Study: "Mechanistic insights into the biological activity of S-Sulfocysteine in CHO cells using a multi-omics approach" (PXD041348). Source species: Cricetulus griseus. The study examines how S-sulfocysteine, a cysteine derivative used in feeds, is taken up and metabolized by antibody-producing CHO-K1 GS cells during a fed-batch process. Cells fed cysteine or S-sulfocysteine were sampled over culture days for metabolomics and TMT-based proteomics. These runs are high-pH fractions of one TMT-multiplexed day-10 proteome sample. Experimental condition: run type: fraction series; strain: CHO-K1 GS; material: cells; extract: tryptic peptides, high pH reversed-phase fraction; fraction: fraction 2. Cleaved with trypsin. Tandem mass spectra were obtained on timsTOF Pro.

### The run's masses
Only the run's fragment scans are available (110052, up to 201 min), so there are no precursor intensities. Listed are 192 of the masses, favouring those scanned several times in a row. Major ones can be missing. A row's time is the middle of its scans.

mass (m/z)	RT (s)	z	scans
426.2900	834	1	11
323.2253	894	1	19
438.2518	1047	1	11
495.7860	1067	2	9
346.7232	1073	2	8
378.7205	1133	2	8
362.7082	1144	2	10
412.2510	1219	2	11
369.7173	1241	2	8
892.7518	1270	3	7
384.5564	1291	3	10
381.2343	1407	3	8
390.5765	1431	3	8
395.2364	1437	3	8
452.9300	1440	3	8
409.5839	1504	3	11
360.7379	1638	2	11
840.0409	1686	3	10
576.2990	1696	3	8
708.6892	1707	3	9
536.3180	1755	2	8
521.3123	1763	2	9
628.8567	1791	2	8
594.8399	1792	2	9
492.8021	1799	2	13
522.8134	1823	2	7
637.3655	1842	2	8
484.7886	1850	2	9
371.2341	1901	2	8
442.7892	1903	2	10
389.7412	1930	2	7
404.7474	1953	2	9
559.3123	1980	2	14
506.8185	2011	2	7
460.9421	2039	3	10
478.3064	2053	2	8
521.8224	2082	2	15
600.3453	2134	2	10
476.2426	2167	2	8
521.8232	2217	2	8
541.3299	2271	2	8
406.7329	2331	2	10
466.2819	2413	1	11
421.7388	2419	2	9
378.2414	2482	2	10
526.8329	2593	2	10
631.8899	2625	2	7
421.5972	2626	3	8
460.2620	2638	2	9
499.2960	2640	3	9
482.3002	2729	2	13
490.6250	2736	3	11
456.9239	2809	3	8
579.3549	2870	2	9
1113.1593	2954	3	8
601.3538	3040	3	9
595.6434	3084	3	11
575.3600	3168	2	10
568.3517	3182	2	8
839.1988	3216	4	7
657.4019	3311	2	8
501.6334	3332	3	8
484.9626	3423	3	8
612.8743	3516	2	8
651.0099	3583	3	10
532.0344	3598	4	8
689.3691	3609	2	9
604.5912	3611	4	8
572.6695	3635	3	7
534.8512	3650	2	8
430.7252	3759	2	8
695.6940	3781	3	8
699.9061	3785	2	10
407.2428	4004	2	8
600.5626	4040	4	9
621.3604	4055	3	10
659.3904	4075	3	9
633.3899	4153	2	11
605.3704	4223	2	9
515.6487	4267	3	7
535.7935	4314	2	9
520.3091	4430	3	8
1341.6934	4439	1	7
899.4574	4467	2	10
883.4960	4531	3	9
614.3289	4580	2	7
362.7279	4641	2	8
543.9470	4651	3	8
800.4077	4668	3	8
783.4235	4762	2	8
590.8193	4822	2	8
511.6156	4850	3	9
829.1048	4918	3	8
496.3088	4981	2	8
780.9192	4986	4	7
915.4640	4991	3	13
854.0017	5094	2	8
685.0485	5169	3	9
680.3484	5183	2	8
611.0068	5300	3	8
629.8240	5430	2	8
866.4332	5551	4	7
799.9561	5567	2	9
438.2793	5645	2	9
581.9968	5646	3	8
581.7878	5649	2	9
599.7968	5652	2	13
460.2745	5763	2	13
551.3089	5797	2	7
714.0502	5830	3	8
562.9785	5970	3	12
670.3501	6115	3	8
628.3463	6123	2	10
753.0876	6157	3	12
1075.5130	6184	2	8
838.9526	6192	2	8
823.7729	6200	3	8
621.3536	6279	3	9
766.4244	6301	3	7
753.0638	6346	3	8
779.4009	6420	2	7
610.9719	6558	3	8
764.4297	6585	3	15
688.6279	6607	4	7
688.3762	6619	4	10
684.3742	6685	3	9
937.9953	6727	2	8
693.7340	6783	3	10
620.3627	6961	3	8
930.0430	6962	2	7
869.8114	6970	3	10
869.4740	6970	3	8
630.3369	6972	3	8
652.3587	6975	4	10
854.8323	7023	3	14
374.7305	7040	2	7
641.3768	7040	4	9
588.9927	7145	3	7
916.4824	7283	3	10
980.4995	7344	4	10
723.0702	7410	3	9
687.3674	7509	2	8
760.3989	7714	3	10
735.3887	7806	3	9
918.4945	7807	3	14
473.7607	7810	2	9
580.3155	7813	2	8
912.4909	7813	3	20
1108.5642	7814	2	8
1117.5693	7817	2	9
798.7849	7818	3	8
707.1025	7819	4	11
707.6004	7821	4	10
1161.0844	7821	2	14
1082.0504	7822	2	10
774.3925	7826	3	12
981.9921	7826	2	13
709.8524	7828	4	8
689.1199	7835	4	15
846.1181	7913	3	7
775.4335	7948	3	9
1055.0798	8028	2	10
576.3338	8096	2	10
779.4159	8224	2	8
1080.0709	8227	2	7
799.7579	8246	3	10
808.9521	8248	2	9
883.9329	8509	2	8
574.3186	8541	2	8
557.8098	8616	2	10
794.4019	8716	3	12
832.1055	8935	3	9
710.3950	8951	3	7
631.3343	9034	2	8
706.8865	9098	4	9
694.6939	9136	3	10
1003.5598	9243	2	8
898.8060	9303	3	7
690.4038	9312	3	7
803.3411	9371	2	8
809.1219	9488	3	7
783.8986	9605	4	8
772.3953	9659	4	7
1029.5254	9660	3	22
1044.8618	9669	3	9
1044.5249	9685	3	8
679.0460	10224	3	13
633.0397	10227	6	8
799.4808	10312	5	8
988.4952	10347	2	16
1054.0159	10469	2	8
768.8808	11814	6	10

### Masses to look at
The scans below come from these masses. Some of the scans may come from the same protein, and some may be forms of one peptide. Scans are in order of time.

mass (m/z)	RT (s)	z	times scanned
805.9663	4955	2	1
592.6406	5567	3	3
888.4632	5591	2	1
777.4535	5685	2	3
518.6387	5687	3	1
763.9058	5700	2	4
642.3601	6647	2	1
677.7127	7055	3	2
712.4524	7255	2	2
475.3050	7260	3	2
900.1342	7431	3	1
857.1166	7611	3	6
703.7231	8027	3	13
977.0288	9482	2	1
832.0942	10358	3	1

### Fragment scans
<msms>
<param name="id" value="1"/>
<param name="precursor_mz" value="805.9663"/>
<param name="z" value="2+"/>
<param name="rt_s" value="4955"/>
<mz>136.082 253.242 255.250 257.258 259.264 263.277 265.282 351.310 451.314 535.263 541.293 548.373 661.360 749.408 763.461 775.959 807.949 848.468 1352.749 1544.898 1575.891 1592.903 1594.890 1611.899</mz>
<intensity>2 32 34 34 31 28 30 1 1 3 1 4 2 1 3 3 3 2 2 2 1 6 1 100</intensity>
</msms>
Proposed peptide: [TMTpro]-DDLTVTNPK[TMTpro]
ID confidence: 90%
Protein: phosphopyruvate hydratase (LOC113830659, A0A9J7JD91)
Matched peaks:
y(1)+: 451.314
y(2)+: 548.373
y(4)+: 763.461
b(2)+: 535.263
b(4)+: 749.408
b(5)+: 848.468

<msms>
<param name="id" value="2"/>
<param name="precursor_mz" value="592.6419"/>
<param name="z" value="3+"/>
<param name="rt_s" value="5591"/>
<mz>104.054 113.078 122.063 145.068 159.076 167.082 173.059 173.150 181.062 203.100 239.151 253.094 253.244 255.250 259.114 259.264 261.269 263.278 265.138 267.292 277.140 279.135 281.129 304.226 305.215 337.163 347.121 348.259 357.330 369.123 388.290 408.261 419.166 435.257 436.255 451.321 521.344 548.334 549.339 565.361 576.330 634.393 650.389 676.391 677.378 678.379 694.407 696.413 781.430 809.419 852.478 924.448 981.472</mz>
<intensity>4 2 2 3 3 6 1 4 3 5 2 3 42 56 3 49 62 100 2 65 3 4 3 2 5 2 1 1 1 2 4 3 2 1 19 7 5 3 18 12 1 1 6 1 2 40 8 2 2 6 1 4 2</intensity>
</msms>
Proposed peptide: [TMTpro]-MIEMDGTENK[TMTpro]
ID confidence: 99%
Protein: phosphopyruvate hydratase (LOC113830659, A0A9J7JD91)
Matched peaks:
y(1)+: 451.321
y(2)+: 565.361
y(3)+: 694.407
y(5)+: 852.478
b(1)+: 436.255
b(2)+: 549.339
b(3)+: 678.379
b(4)+: 809.419
b(5)+: 924.448
b(6)+: 981.472
y(2)-NH3+: 548.334
y(3)-H2O+: 676.391
y(3)-NH3+: 677.378
a(1)+: 408.261
a(2)+: 521.344
a(3)+: 650.389
a(4)+: 781.430
Imm-M: 104.054
cleaved tag: 305.215

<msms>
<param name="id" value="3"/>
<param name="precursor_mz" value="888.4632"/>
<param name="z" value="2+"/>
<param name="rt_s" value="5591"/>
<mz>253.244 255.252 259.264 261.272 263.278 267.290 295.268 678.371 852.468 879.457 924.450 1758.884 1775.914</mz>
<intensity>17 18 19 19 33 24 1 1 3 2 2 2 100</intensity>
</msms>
Same neutral mass as scan 2, in a different charge state and at about the same time. Recurring here: that scan's b(3)+, b(5)+ and y(5)+.
Proposed peptide: [TMTpro]-MIEMDGTENK[TMTpro]
ID confidence: 60%
Protein: phosphopyruvate hydratase (LOC113830659, A0A9J7JD91), if the peptide is right
Matched peaks:
y(5)+: 852.468
b(3)+: 678.371
b(5)+: 924.450
precursor-H2O++: 879.457
precursor+: 1775.914

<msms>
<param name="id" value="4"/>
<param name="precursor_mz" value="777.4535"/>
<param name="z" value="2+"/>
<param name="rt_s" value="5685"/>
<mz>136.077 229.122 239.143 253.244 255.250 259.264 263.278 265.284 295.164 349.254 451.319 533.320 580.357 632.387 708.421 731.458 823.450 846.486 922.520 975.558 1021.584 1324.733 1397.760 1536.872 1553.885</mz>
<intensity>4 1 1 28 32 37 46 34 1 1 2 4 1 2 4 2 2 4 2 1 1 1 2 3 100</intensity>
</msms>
Proposed peptide: [TMTpro]-LDVVDQEK[TMTpro]
ID confidence: 90%
Protein: phosphopyruvate hydratase (LOC113830659, A0A9J7JD91)
Matched peaks:
y(1)+: 451.319
y(2)+: 580.357
y(3)+: 708.421
y(4)+: 823.450
y(5)+: 922.520
y(6)+: 1021.584
b(2)+: 533.320
b(3)+: 632.387
b(4)+: 731.458
b(5)+: 846.486

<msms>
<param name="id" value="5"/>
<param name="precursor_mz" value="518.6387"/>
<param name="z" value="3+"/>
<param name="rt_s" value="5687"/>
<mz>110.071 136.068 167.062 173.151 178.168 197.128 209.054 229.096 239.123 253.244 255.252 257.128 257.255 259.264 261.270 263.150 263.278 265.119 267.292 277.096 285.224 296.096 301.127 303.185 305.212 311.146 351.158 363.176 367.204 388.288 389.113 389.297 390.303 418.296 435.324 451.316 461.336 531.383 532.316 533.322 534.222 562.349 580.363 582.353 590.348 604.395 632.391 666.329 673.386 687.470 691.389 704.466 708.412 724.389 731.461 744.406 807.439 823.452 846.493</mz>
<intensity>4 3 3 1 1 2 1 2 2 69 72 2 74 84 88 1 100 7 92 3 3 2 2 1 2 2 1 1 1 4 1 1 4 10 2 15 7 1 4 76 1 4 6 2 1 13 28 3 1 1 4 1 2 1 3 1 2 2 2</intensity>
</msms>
The same neutral mass as scan 4, at another charge and at about the same time. Shared peaks include that scan's b(2)+, b(3)+, b(4)+, b(5)+, y(1)+, y(2)+, y(3)+ and y(4)+.
Proposed peptide: [TMTpro]-LDVVDQEK[TMTpro]
ID confidence: 99%
Protein: phosphopyruvate hydratase (LOC113830659, A0A9J7JD91)
Matched peaks:
y(1)+: 451.316
y(2)+: 580.363
y(3)+: 708.412
y(4)+: 823.452
b(1)+: 418.296
b(2)+: 533.322
b(3)+: 632.391
b(4)+: 731.461
b(5)+: 846.493
y(2)-H2O+: 562.349
y(3)-NH3+: 691.389
a(1)+: 390.303
a(3)+: 604.395
cleaved tag: 305.212

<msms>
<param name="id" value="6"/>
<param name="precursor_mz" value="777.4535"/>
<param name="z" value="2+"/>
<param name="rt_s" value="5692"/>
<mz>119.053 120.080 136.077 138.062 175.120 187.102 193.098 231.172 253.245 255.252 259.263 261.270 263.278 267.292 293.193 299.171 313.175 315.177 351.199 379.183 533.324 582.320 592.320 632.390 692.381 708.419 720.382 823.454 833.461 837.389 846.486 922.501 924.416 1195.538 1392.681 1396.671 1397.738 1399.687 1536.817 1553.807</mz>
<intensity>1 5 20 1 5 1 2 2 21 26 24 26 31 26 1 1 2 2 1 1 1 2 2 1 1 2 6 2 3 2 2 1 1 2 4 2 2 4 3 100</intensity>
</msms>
The same precursor as scan 4 and at about the same time. Shared peaks include scan 4's b(2)+, b(3)+, b(5)+, y(3)+ and y(4)+.
Proposed peptide: [TMTpro]-LDVVDQEK[TMTpro]
ID confidence: 90%
Protein: phosphopyruvate hydratase (LOC113830659, A0A9J7JD91)
Matched peaks:
y(3)+: 708.419
y(4)+: 823.454
b(2)+: 533.324
b(3)+: 632.390
b(5)+: 846.486

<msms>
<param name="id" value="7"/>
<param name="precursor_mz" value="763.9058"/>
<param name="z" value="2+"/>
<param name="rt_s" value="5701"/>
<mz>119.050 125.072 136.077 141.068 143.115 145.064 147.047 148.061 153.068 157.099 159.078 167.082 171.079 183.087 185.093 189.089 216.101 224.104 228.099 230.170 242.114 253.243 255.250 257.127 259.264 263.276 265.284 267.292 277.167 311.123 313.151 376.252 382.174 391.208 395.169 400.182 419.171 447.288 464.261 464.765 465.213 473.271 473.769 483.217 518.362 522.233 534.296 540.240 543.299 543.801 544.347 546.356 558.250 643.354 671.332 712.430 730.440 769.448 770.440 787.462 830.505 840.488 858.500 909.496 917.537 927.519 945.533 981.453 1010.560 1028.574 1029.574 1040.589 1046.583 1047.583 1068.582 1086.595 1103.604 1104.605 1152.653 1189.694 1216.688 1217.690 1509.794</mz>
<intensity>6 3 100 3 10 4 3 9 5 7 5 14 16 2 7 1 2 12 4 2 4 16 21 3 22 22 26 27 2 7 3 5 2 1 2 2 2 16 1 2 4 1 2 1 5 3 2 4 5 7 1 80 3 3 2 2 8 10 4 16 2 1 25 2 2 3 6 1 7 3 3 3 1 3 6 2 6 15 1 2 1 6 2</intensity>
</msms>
Proposed peptide: [TMTpro]-AAVPSGASTGIYE
ID confidence: 99%
Protein: phosphopyruvate hydratase (LOC113830659, A0A9J7JD91)
Matched peaks:
y(1)+: 148.061
y(2)+: 311.123
y(10)+: 981.453
b(1)+: 376.252
b(2)+: 447.288
b(3)+: 546.356
b(5)+: 730.440
b(6)+: 787.462
b(7)+: 858.500
b(8)+: 945.533
b(9)+: 1046.583
b(10)+: 1103.604
b(11)+: 1216.688
b(5)-H2O+: 712.430
b(6)-H2O+: 769.448
b(7)-H2O+: 840.488
b(8)-H2O+: 927.519
b(9)-H2O+: 1028.574
a(3)+: 518.362
a(7)+: 830.505
a(8)+: 917.537
internal PS-CO: 157.099
internal AS: 159.078
internal PS-H2O: 167.082
internal PS: 185.093
internal ST: 189.089
internal PSG-H2O: 224.104
internal PSG: 242.114
internal PSGA: 313.151
internal PSGAS: 400.182
Imm-Y: 136.077
b(9)-H2O+ iso1: 1029.574

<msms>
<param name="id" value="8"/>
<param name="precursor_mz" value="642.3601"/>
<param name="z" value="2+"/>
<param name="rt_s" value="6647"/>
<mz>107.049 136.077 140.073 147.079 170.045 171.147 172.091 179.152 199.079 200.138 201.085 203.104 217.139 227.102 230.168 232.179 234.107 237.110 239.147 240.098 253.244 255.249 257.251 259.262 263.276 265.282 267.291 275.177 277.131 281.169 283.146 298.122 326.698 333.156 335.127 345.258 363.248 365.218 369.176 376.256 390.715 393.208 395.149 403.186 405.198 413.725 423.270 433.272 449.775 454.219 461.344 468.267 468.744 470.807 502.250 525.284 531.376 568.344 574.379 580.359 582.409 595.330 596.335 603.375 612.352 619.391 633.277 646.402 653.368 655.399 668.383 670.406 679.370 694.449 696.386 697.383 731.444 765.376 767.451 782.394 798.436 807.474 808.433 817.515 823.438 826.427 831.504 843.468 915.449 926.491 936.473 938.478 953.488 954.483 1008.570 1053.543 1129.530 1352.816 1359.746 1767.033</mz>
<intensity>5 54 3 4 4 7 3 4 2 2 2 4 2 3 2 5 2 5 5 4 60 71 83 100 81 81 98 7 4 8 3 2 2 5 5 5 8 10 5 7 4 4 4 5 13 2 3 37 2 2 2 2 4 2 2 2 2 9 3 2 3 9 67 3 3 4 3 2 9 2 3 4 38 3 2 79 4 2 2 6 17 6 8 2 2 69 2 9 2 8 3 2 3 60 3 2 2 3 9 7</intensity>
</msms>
Proposed peptide: [TMTpro]-AGYTEQVVI
ID confidence: 98%
Protein: phosphopyruvate hydratase (LOC113830659, A0A9J7JD91)
Matched peaks:
b(2)+: 433.272
b(3)+: 596.335
b(4)+: 697.383
b(5)+: 826.427
b(6)+: 954.483
b(7)+: 1053.543
b(4)-H2O+: 679.370
b(6)-H2O+: 936.473
a(3)+: 568.344
a(6)+: 926.491
Imm-Y: 136.077

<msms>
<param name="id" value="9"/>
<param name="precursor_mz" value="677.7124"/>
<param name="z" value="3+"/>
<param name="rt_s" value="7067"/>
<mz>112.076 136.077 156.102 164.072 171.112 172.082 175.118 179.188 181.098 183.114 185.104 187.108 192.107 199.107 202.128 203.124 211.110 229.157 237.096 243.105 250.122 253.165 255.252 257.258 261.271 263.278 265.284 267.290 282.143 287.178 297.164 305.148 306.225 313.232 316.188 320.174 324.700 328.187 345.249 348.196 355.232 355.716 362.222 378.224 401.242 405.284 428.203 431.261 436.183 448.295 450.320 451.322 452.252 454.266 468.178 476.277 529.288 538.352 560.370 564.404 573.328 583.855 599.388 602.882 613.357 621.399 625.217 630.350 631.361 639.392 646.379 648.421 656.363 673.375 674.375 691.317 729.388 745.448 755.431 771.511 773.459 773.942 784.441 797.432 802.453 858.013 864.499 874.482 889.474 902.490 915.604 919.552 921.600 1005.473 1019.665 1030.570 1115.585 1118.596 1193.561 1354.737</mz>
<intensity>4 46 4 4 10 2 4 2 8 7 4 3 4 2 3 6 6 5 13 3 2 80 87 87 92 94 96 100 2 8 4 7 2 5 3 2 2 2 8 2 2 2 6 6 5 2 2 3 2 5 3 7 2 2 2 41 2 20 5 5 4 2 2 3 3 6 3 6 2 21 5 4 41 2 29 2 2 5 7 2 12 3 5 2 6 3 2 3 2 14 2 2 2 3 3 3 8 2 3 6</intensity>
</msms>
Proposed peptide: [TMTpro]-GNPTVEVDLYTSK[TMTpro]
ID confidence: 99%
Protein: phosphopyruvate hydratase (LOC113830659, A0A9J7JD91)
Matched peaks:
y(1)+: 451.322
y(2)+: 538.352
y(3)+: 639.392
y(4)+: 802.453
y(6)+: 1030.570
b(2)+: 476.277
b(3)+: 573.328
b(4)+: 674.375
b(5)+: 773.459
b(6)+: 902.490
y(3)-H2O+: 621.399
y(4)-H2O+: 784.441
b(4)-H2O+: 656.363
b(5)-H2O+: 755.431
a(4)+: 646.379
a(5)+: 745.448
internal VEV: 328.187
Imm-Y: 136.077

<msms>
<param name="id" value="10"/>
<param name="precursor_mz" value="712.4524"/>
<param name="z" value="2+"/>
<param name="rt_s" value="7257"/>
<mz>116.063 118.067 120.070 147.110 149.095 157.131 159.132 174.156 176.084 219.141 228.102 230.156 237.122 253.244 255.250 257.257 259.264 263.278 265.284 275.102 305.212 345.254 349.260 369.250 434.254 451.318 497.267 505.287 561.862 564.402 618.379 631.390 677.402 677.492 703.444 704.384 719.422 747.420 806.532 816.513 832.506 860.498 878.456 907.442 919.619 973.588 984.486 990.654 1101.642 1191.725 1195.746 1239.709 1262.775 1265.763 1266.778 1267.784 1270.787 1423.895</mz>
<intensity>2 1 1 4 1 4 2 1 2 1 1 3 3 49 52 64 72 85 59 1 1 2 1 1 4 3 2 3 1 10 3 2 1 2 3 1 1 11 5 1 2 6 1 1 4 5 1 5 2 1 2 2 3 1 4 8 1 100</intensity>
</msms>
Proposed peptide: [TMTpro]-EALELLK[TMTpro]
ID confidence: 85%
Protein: phosphopyruvate hydratase (LOC113830659, A0A9J7JD91)
Matched peaks:
y(1)+: 451.318
y(2)+: 564.402
y(3)+: 677.492
y(4)+: 806.532
y(5)+: 919.619
y(6)+: 990.654
b(1)+: 434.254
b(2)+: 505.287
b(3)+: 618.379
b(4)+: 747.420
b(5)+: 860.498
b(6)+: 973.588
a(4)+: 719.422
a(5)+: 832.506
precursor-H2O++: 703.444
precursor+: 1423.895
cleaved tag: 305.212

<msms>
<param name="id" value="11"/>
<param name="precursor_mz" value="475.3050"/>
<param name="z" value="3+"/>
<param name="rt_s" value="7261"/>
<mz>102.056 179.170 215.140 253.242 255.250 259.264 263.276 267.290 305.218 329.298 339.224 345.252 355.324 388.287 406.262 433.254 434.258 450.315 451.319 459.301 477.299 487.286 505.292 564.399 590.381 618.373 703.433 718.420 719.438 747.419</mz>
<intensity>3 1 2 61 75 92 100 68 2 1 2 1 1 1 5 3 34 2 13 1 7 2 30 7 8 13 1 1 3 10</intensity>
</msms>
Same neutral mass as scan 10, at another charge and at about the same time. Shared peaks include that scan's b(1)+, b(2)+, b(3)+, b(4)+, y(1)+ and y(2)+.
Proposed peptide: [TMTpro]-EALELLK[TMTpro]
ID confidence: 95%
Protein: phosphopyruvate hydratase (LOC113830659, A0A9J7JD91)
Matched peaks:
y(1)+: 451.319
y(2)+: 564.399
b(1)+: 434.258
b(2)+: 505.292
b(3)+: 618.373
b(4)+: 747.419
b(2)-H2O+: 487.286
a(1)+: 406.262
a(2)+: 477.299
a(3)+: 590.381
Imm-E: 102.056

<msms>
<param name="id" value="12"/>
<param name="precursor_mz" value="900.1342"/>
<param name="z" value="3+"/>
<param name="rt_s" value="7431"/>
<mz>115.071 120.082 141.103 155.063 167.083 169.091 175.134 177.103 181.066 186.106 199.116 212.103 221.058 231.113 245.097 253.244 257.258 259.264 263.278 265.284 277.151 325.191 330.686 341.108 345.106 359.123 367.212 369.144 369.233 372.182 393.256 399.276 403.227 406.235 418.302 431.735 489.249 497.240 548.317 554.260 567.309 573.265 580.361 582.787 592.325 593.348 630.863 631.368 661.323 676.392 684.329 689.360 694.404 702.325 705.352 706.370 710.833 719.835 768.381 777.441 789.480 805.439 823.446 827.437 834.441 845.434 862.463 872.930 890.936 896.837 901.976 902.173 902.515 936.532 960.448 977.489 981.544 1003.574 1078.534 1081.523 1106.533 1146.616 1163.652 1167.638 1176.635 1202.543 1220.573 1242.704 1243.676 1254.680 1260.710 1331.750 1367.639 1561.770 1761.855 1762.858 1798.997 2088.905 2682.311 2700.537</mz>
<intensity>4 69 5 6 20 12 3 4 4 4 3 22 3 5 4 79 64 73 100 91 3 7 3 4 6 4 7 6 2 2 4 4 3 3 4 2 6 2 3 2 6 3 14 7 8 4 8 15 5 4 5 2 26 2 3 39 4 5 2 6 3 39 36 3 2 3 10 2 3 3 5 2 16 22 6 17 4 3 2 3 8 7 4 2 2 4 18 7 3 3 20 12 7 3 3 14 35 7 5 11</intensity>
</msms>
Proposed peptide: [TMTpro]-DATNVGDEGGFAPNILENK[TMTpro]E
ID confidence: 99%
Protein: phosphopyruvate hydratase (LOC113830659, A0A9J7JD91)
Matched peaks:
y(2)+: 580.361
y(3)+: 694.404
y(4)+: 823.446
y(5)+: 936.532
y(7)+: 1163.652
y(8)+: 1260.710
y(8)++: 630.863
y(9)+: 1331.750
b(3)+: 592.325
b(4)+: 706.370
b(5)+: 805.439
b(6)+: 862.463
b(7)+: 977.489
b(8)+: 1106.533
b(10)+: 1220.573
b(11)+: 1367.639
b(15)+: 1762.858
y(3)-H2O+: 676.392
y(4)-H2O++: 403.227
y(7)-NH3+: 1146.616
y(8)-H2O+: 1242.704
y(8)-NH3+: 1243.676
b(6)-NH3+: 845.434
b(7)-NH3+: 960.448
b(10)-H2O+: 1202.543
a(5)+: 777.441
a(8)+: 1078.534
internal GDEG: 359.123
internal LENK[TMTpro]: 789.480
Imm-F: 120.082

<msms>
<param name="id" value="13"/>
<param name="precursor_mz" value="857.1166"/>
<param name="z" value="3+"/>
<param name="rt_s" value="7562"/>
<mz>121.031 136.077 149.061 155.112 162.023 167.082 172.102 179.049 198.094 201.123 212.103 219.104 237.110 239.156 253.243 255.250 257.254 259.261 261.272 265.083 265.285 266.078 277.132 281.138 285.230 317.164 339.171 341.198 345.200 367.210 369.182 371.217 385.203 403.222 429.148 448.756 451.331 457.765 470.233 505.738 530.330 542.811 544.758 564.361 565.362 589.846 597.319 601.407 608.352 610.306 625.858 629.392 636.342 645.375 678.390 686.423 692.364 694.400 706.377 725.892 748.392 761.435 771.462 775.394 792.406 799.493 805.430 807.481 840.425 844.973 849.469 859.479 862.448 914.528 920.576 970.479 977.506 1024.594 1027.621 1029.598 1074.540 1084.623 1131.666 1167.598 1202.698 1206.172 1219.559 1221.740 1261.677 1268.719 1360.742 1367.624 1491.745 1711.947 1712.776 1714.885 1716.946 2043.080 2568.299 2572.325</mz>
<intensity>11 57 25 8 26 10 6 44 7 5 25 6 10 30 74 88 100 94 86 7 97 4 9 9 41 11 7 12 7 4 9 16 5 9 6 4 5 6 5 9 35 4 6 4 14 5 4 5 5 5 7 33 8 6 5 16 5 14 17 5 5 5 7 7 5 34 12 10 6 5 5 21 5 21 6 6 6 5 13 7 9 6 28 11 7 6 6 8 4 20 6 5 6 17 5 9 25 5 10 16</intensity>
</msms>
Relative to scan 12, this peptide measures about 129.05 Da lighter. Recurring here: that scan's b(4)+, b(5)+, b(6)+ and b(11)+. Shifted by that mass: scan 12's y(3)+ to 565.362 (y(2)+ here), y(4)+ to 694.400 (y(3)+ here), y(5)+ to 807.481 (y(4)+ here), y(8)+ to 1131.666 (y(7)+ here), y(9)+ to 1202.698 (y(8)+ here).
Proposed peptide: [TMTpro]-DATNVGDEGGFAPNILENK[TMTpro]
ID confidence: 90%
Protein: phosphopyruvate hydratase (LOC113830659, A0A9J7JD91)
Matched peaks:
y(2)+: 565.362
y(3)+: 694.400
y(4)+: 807.481
y(5)+: 920.576
y(7)+: 1131.666
y(8)+: 1202.698
b(4)+: 706.377
b(5)+: 805.430
b(6)+: 862.448
b(11)+: 1367.624

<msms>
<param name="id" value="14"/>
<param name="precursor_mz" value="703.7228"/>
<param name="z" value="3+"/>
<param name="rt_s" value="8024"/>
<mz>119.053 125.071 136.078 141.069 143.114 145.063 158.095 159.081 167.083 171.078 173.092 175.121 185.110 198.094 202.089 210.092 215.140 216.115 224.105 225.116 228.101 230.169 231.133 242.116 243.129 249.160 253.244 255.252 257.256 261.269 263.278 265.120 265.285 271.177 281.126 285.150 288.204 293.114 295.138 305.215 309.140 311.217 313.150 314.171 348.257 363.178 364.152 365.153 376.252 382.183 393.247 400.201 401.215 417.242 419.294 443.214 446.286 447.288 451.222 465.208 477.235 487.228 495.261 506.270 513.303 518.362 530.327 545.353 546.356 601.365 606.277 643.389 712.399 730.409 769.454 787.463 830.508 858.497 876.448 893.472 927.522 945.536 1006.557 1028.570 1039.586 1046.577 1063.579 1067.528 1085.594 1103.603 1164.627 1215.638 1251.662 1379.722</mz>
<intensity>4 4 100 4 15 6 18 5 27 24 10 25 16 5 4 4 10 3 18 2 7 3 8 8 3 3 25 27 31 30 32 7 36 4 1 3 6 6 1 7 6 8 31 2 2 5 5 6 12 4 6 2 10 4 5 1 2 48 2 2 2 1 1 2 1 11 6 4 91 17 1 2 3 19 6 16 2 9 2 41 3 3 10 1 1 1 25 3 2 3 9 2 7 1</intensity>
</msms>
Compared with scan 7, the neutral mass is about 582.35 Da heavier. Recurring here: scan 7's b(1)+, b(2)+, b(3)+, b(6)+, b(7)+, b(8)+, b(9)+ and b(10)+. Moved by the same mass: that scan's y(1)+ to 730.409 (y(6)+ here), y(2)+ to 893.472 (y(7)+ here).
Proposed peptide: [TMTpro]-AAVPSGASTGIYEALELR
ID confidence: 99%
Protein: phosphopyruvate hydratase (LOC113830659, A0A9J7JD91)
Matched peaks:
y(1)+: 175.121
y(2)+: 288.204
y(3)+: 417.242
y(4)+: 530.327
y(5)+: 601.365
y(6)+: 730.409
y(7)+: 893.472
y(8)+: 1006.557
y(9)+: 1063.579
y(10)+: 1164.627
y(11)+: 1251.662
b(1)+: 376.252
b(2)+: 447.288
b(3)+: 546.356
b(6)+: 787.463
b(7)+: 858.497
b(8)+: 945.536
b(9)+: 1046.577
b(10)+: 1103.603
y(1)-NH3+: 158.095
y(2)-NH3+: 271.177
y(4)-NH3+: 513.303
y(6)-H2O+: 712.399
y(7)-NH3+: 876.448
y(8)-NH3++: 495.261
b(6)-H2O+: 769.454
b(8)-H2O+: 927.522
b(9)-H2O+: 1028.570
b(10)-H2O+: 1085.594
a(1)+: 348.257
a(2)+: 419.294
a(3)+: 518.362
a(7)+: 830.508
internal YE-CO: 265.120
internal YE: 293.114
internal PSGA: 313.150
internal EAL: 314.171
internal YEA: 364.152
internal EALE: 443.214
internal IYEA: 477.235
Imm-Y: 136.078
cleaved tag: 305.215

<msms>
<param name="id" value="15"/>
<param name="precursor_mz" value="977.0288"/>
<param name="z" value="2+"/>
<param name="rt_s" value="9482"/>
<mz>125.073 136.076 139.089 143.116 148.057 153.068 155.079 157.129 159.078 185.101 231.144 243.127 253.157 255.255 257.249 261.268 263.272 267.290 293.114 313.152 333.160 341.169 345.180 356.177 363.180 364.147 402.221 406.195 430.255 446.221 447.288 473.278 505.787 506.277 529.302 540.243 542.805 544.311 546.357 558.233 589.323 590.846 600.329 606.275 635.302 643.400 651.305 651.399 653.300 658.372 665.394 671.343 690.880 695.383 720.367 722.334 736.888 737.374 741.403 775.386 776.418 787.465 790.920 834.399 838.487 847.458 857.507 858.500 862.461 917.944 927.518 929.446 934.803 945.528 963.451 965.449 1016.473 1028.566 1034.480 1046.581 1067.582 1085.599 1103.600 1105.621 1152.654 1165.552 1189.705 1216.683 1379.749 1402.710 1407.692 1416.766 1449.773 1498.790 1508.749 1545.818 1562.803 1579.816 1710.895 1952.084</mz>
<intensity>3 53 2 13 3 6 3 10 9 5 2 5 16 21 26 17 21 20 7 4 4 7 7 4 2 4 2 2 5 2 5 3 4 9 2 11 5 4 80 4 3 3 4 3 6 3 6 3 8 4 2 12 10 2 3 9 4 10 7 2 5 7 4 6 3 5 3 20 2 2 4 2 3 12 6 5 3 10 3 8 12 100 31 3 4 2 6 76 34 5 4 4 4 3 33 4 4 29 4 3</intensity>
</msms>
Against scan 14, the neutral mass is about 156.10 Da lighter. Recurring here: that scan's b(2)+, b(3)+, b(6)+, b(7)+, b(8)+, b(9)+ and b(10)+. Shifted by that mass: that scan's y(7)+ to 737.374 (y(6)+ here).
Proposed peptide: [TMTpro]-AAVPSGASTGIYEALEL
ID confidence: 99%
Protein: phosphopyruvate hydratase (LOC113830659, A0A9J7JD91)
Matched peaks:
y(6)+: 737.374
y(14)+: 1407.692
b(2)+: 447.288
b(3)+: 546.357
b(4)+: 643.400
b(6)+: 787.465
b(7)+: 858.500
b(8)+: 945.528
b(9)+: 1046.581
b(10)+: 1103.600
b(11)+: 1216.683
b(12)+: 1379.749
b(14)+: 1579.816
b(8)-H2O+: 927.518
b(9)-H2O+: 1028.566
b(10)-H2O+: 1085.599
internal AS: 159.078
internal YE: 293.114
internal PSGA: 313.152
internal YEA: 364.147
internal IYE: 406.195
Imm-Y: 136.076

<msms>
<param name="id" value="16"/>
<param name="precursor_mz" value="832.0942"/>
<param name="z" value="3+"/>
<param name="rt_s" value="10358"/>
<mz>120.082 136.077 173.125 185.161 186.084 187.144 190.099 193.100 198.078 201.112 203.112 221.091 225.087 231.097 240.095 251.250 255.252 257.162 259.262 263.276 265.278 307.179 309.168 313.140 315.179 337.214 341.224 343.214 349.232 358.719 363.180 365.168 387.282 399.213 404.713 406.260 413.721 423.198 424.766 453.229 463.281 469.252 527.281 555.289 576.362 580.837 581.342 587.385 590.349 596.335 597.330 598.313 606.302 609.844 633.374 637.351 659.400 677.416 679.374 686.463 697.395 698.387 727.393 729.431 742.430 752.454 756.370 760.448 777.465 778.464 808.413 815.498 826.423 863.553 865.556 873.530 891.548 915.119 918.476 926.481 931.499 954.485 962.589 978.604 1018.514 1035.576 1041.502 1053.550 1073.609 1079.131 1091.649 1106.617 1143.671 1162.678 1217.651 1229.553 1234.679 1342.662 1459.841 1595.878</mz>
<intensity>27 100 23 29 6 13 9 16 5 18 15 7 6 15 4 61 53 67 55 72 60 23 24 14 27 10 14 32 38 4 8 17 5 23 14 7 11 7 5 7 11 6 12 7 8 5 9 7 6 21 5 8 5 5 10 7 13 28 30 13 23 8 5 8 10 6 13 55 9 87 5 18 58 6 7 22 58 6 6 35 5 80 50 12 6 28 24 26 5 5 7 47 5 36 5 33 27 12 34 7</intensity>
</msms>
Against scan 8, the neutral mass is about 1210.56 Da heavier. Shared peaks include that scan's b(3)+, b(4)+, b(5)+, b(6)+ and b(7)+.
Proposed peptide: [TMTpro]-AGYTEQVVIGMDVAASEFFR
ID confidence: 99%
Protein: phosphopyruvate hydratase (LOC113830659, A0A9J7JD91)
Matched peaks:
y(3)+: 469.252
y(6)+: 756.370
y(8)+: 926.481
y(9)+: 1041.502
y(11)+: 1229.553
y(12)+: 1342.662
b(3)+: 596.335
b(4)+: 697.395
b(5)+: 826.423
b(6)+: 954.485
b(7)+: 1053.550
b(4)-H2O+: 679.374
b(5)-H2O+: 808.413
Imm-F: 120.082
Imm-Y: 136.077
Probable co-eluting peptide: [TMTpro]-TGLTTLAQAVQAGYEVTVLVR (3+, m/z 832.14): b(2)+ 463.281, y(5)+ 587.385, b(4)+ 677.416, b(5)+ 778.464, y(7)+ 815.498, b(6)+ 891.548, b(7)+ 962.589, y(9)+ 1035.576, y(10)+ 1106.617, y(11)+ 1234.679, b(12)+ 1459.841

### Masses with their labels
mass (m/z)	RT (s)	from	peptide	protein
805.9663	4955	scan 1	[TMTpro]-DDLTVTNPK[TMTpro]	phosphopyruvate hydratase (A0A9J7JD91)
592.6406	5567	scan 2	[TMTpro]-MIEMDGTENK[TMTpro]	phosphopyruvate hydratase (A0A9J7JD91)
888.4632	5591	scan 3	[TMTpro]-MIEMDGTENK[TMTpro] (uncertain)	phosphopyruvate hydratase (A0A9J7JD91), if the peptide is right
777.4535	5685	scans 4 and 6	[TMTpro]-LDVVDQEK[TMTpro]	phosphopyruvate hydratase (A0A9J7JD91)
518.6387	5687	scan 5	[TMTpro]-LDVVDQEK[TMTpro]	phosphopyruvate hydratase (A0A9J7JD91)
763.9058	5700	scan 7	[TMTpro]-AAVPSGASTGIYE	phosphopyruvate hydratase (A0A9J7JD91)
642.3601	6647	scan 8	[TMTpro]-AGYTEQVVI	phosphopyruvate hydratase (A0A9J7JD91)
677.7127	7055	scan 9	[TMTpro]-GNPTVEVDLYTSK[TMTpro]	phosphopyruvate hydratase (A0A9J7JD91)
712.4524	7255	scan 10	[TMTpro]-EALELLK[TMTpro]	phosphopyruvate hydratase (A0A9J7JD91)
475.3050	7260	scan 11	[TMTpro]-EALELLK[TMTpro]	phosphopyruvate hydratase (A0A9J7JD91)
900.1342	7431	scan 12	[TMTpro]-DATNVGDEGGFAPNILENK[TMTpro]E	phosphopyruvate hydratase (A0A9J7JD91)
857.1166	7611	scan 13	[TMTpro]-DATNVGDEGGFAPNILENK[TMTpro]	phosphopyruvate hydratase (A0A9J7JD91)
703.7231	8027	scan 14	[TMTpro]-AAVPSGASTGIYEALELR	phosphopyruvate hydratase (A0A9J7JD91)
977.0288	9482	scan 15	[TMTpro]-AAVPSGASTGIYEALEL	phosphopyruvate hydratase (A0A9J7JD91)
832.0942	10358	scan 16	[TMTpro]-AGYTEQVVIGMDVAASEFFR	phosphopyruvate hydratase (A0A9J7JD91)

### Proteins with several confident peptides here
- Scans 1, 2, 4, 5, 6, 7, 8, 9, 10, 11, 12, 13, 14, 15 and 16: 12 peptides of phosphopyruvate hydratase (LOC113830659, A0A9J7JD91). These scans cover residues 16-28, 33-50, 82-89, 94-103, 203-228, 234-253 and 318-326 of its 434 residues. Scan 3 may belong here too.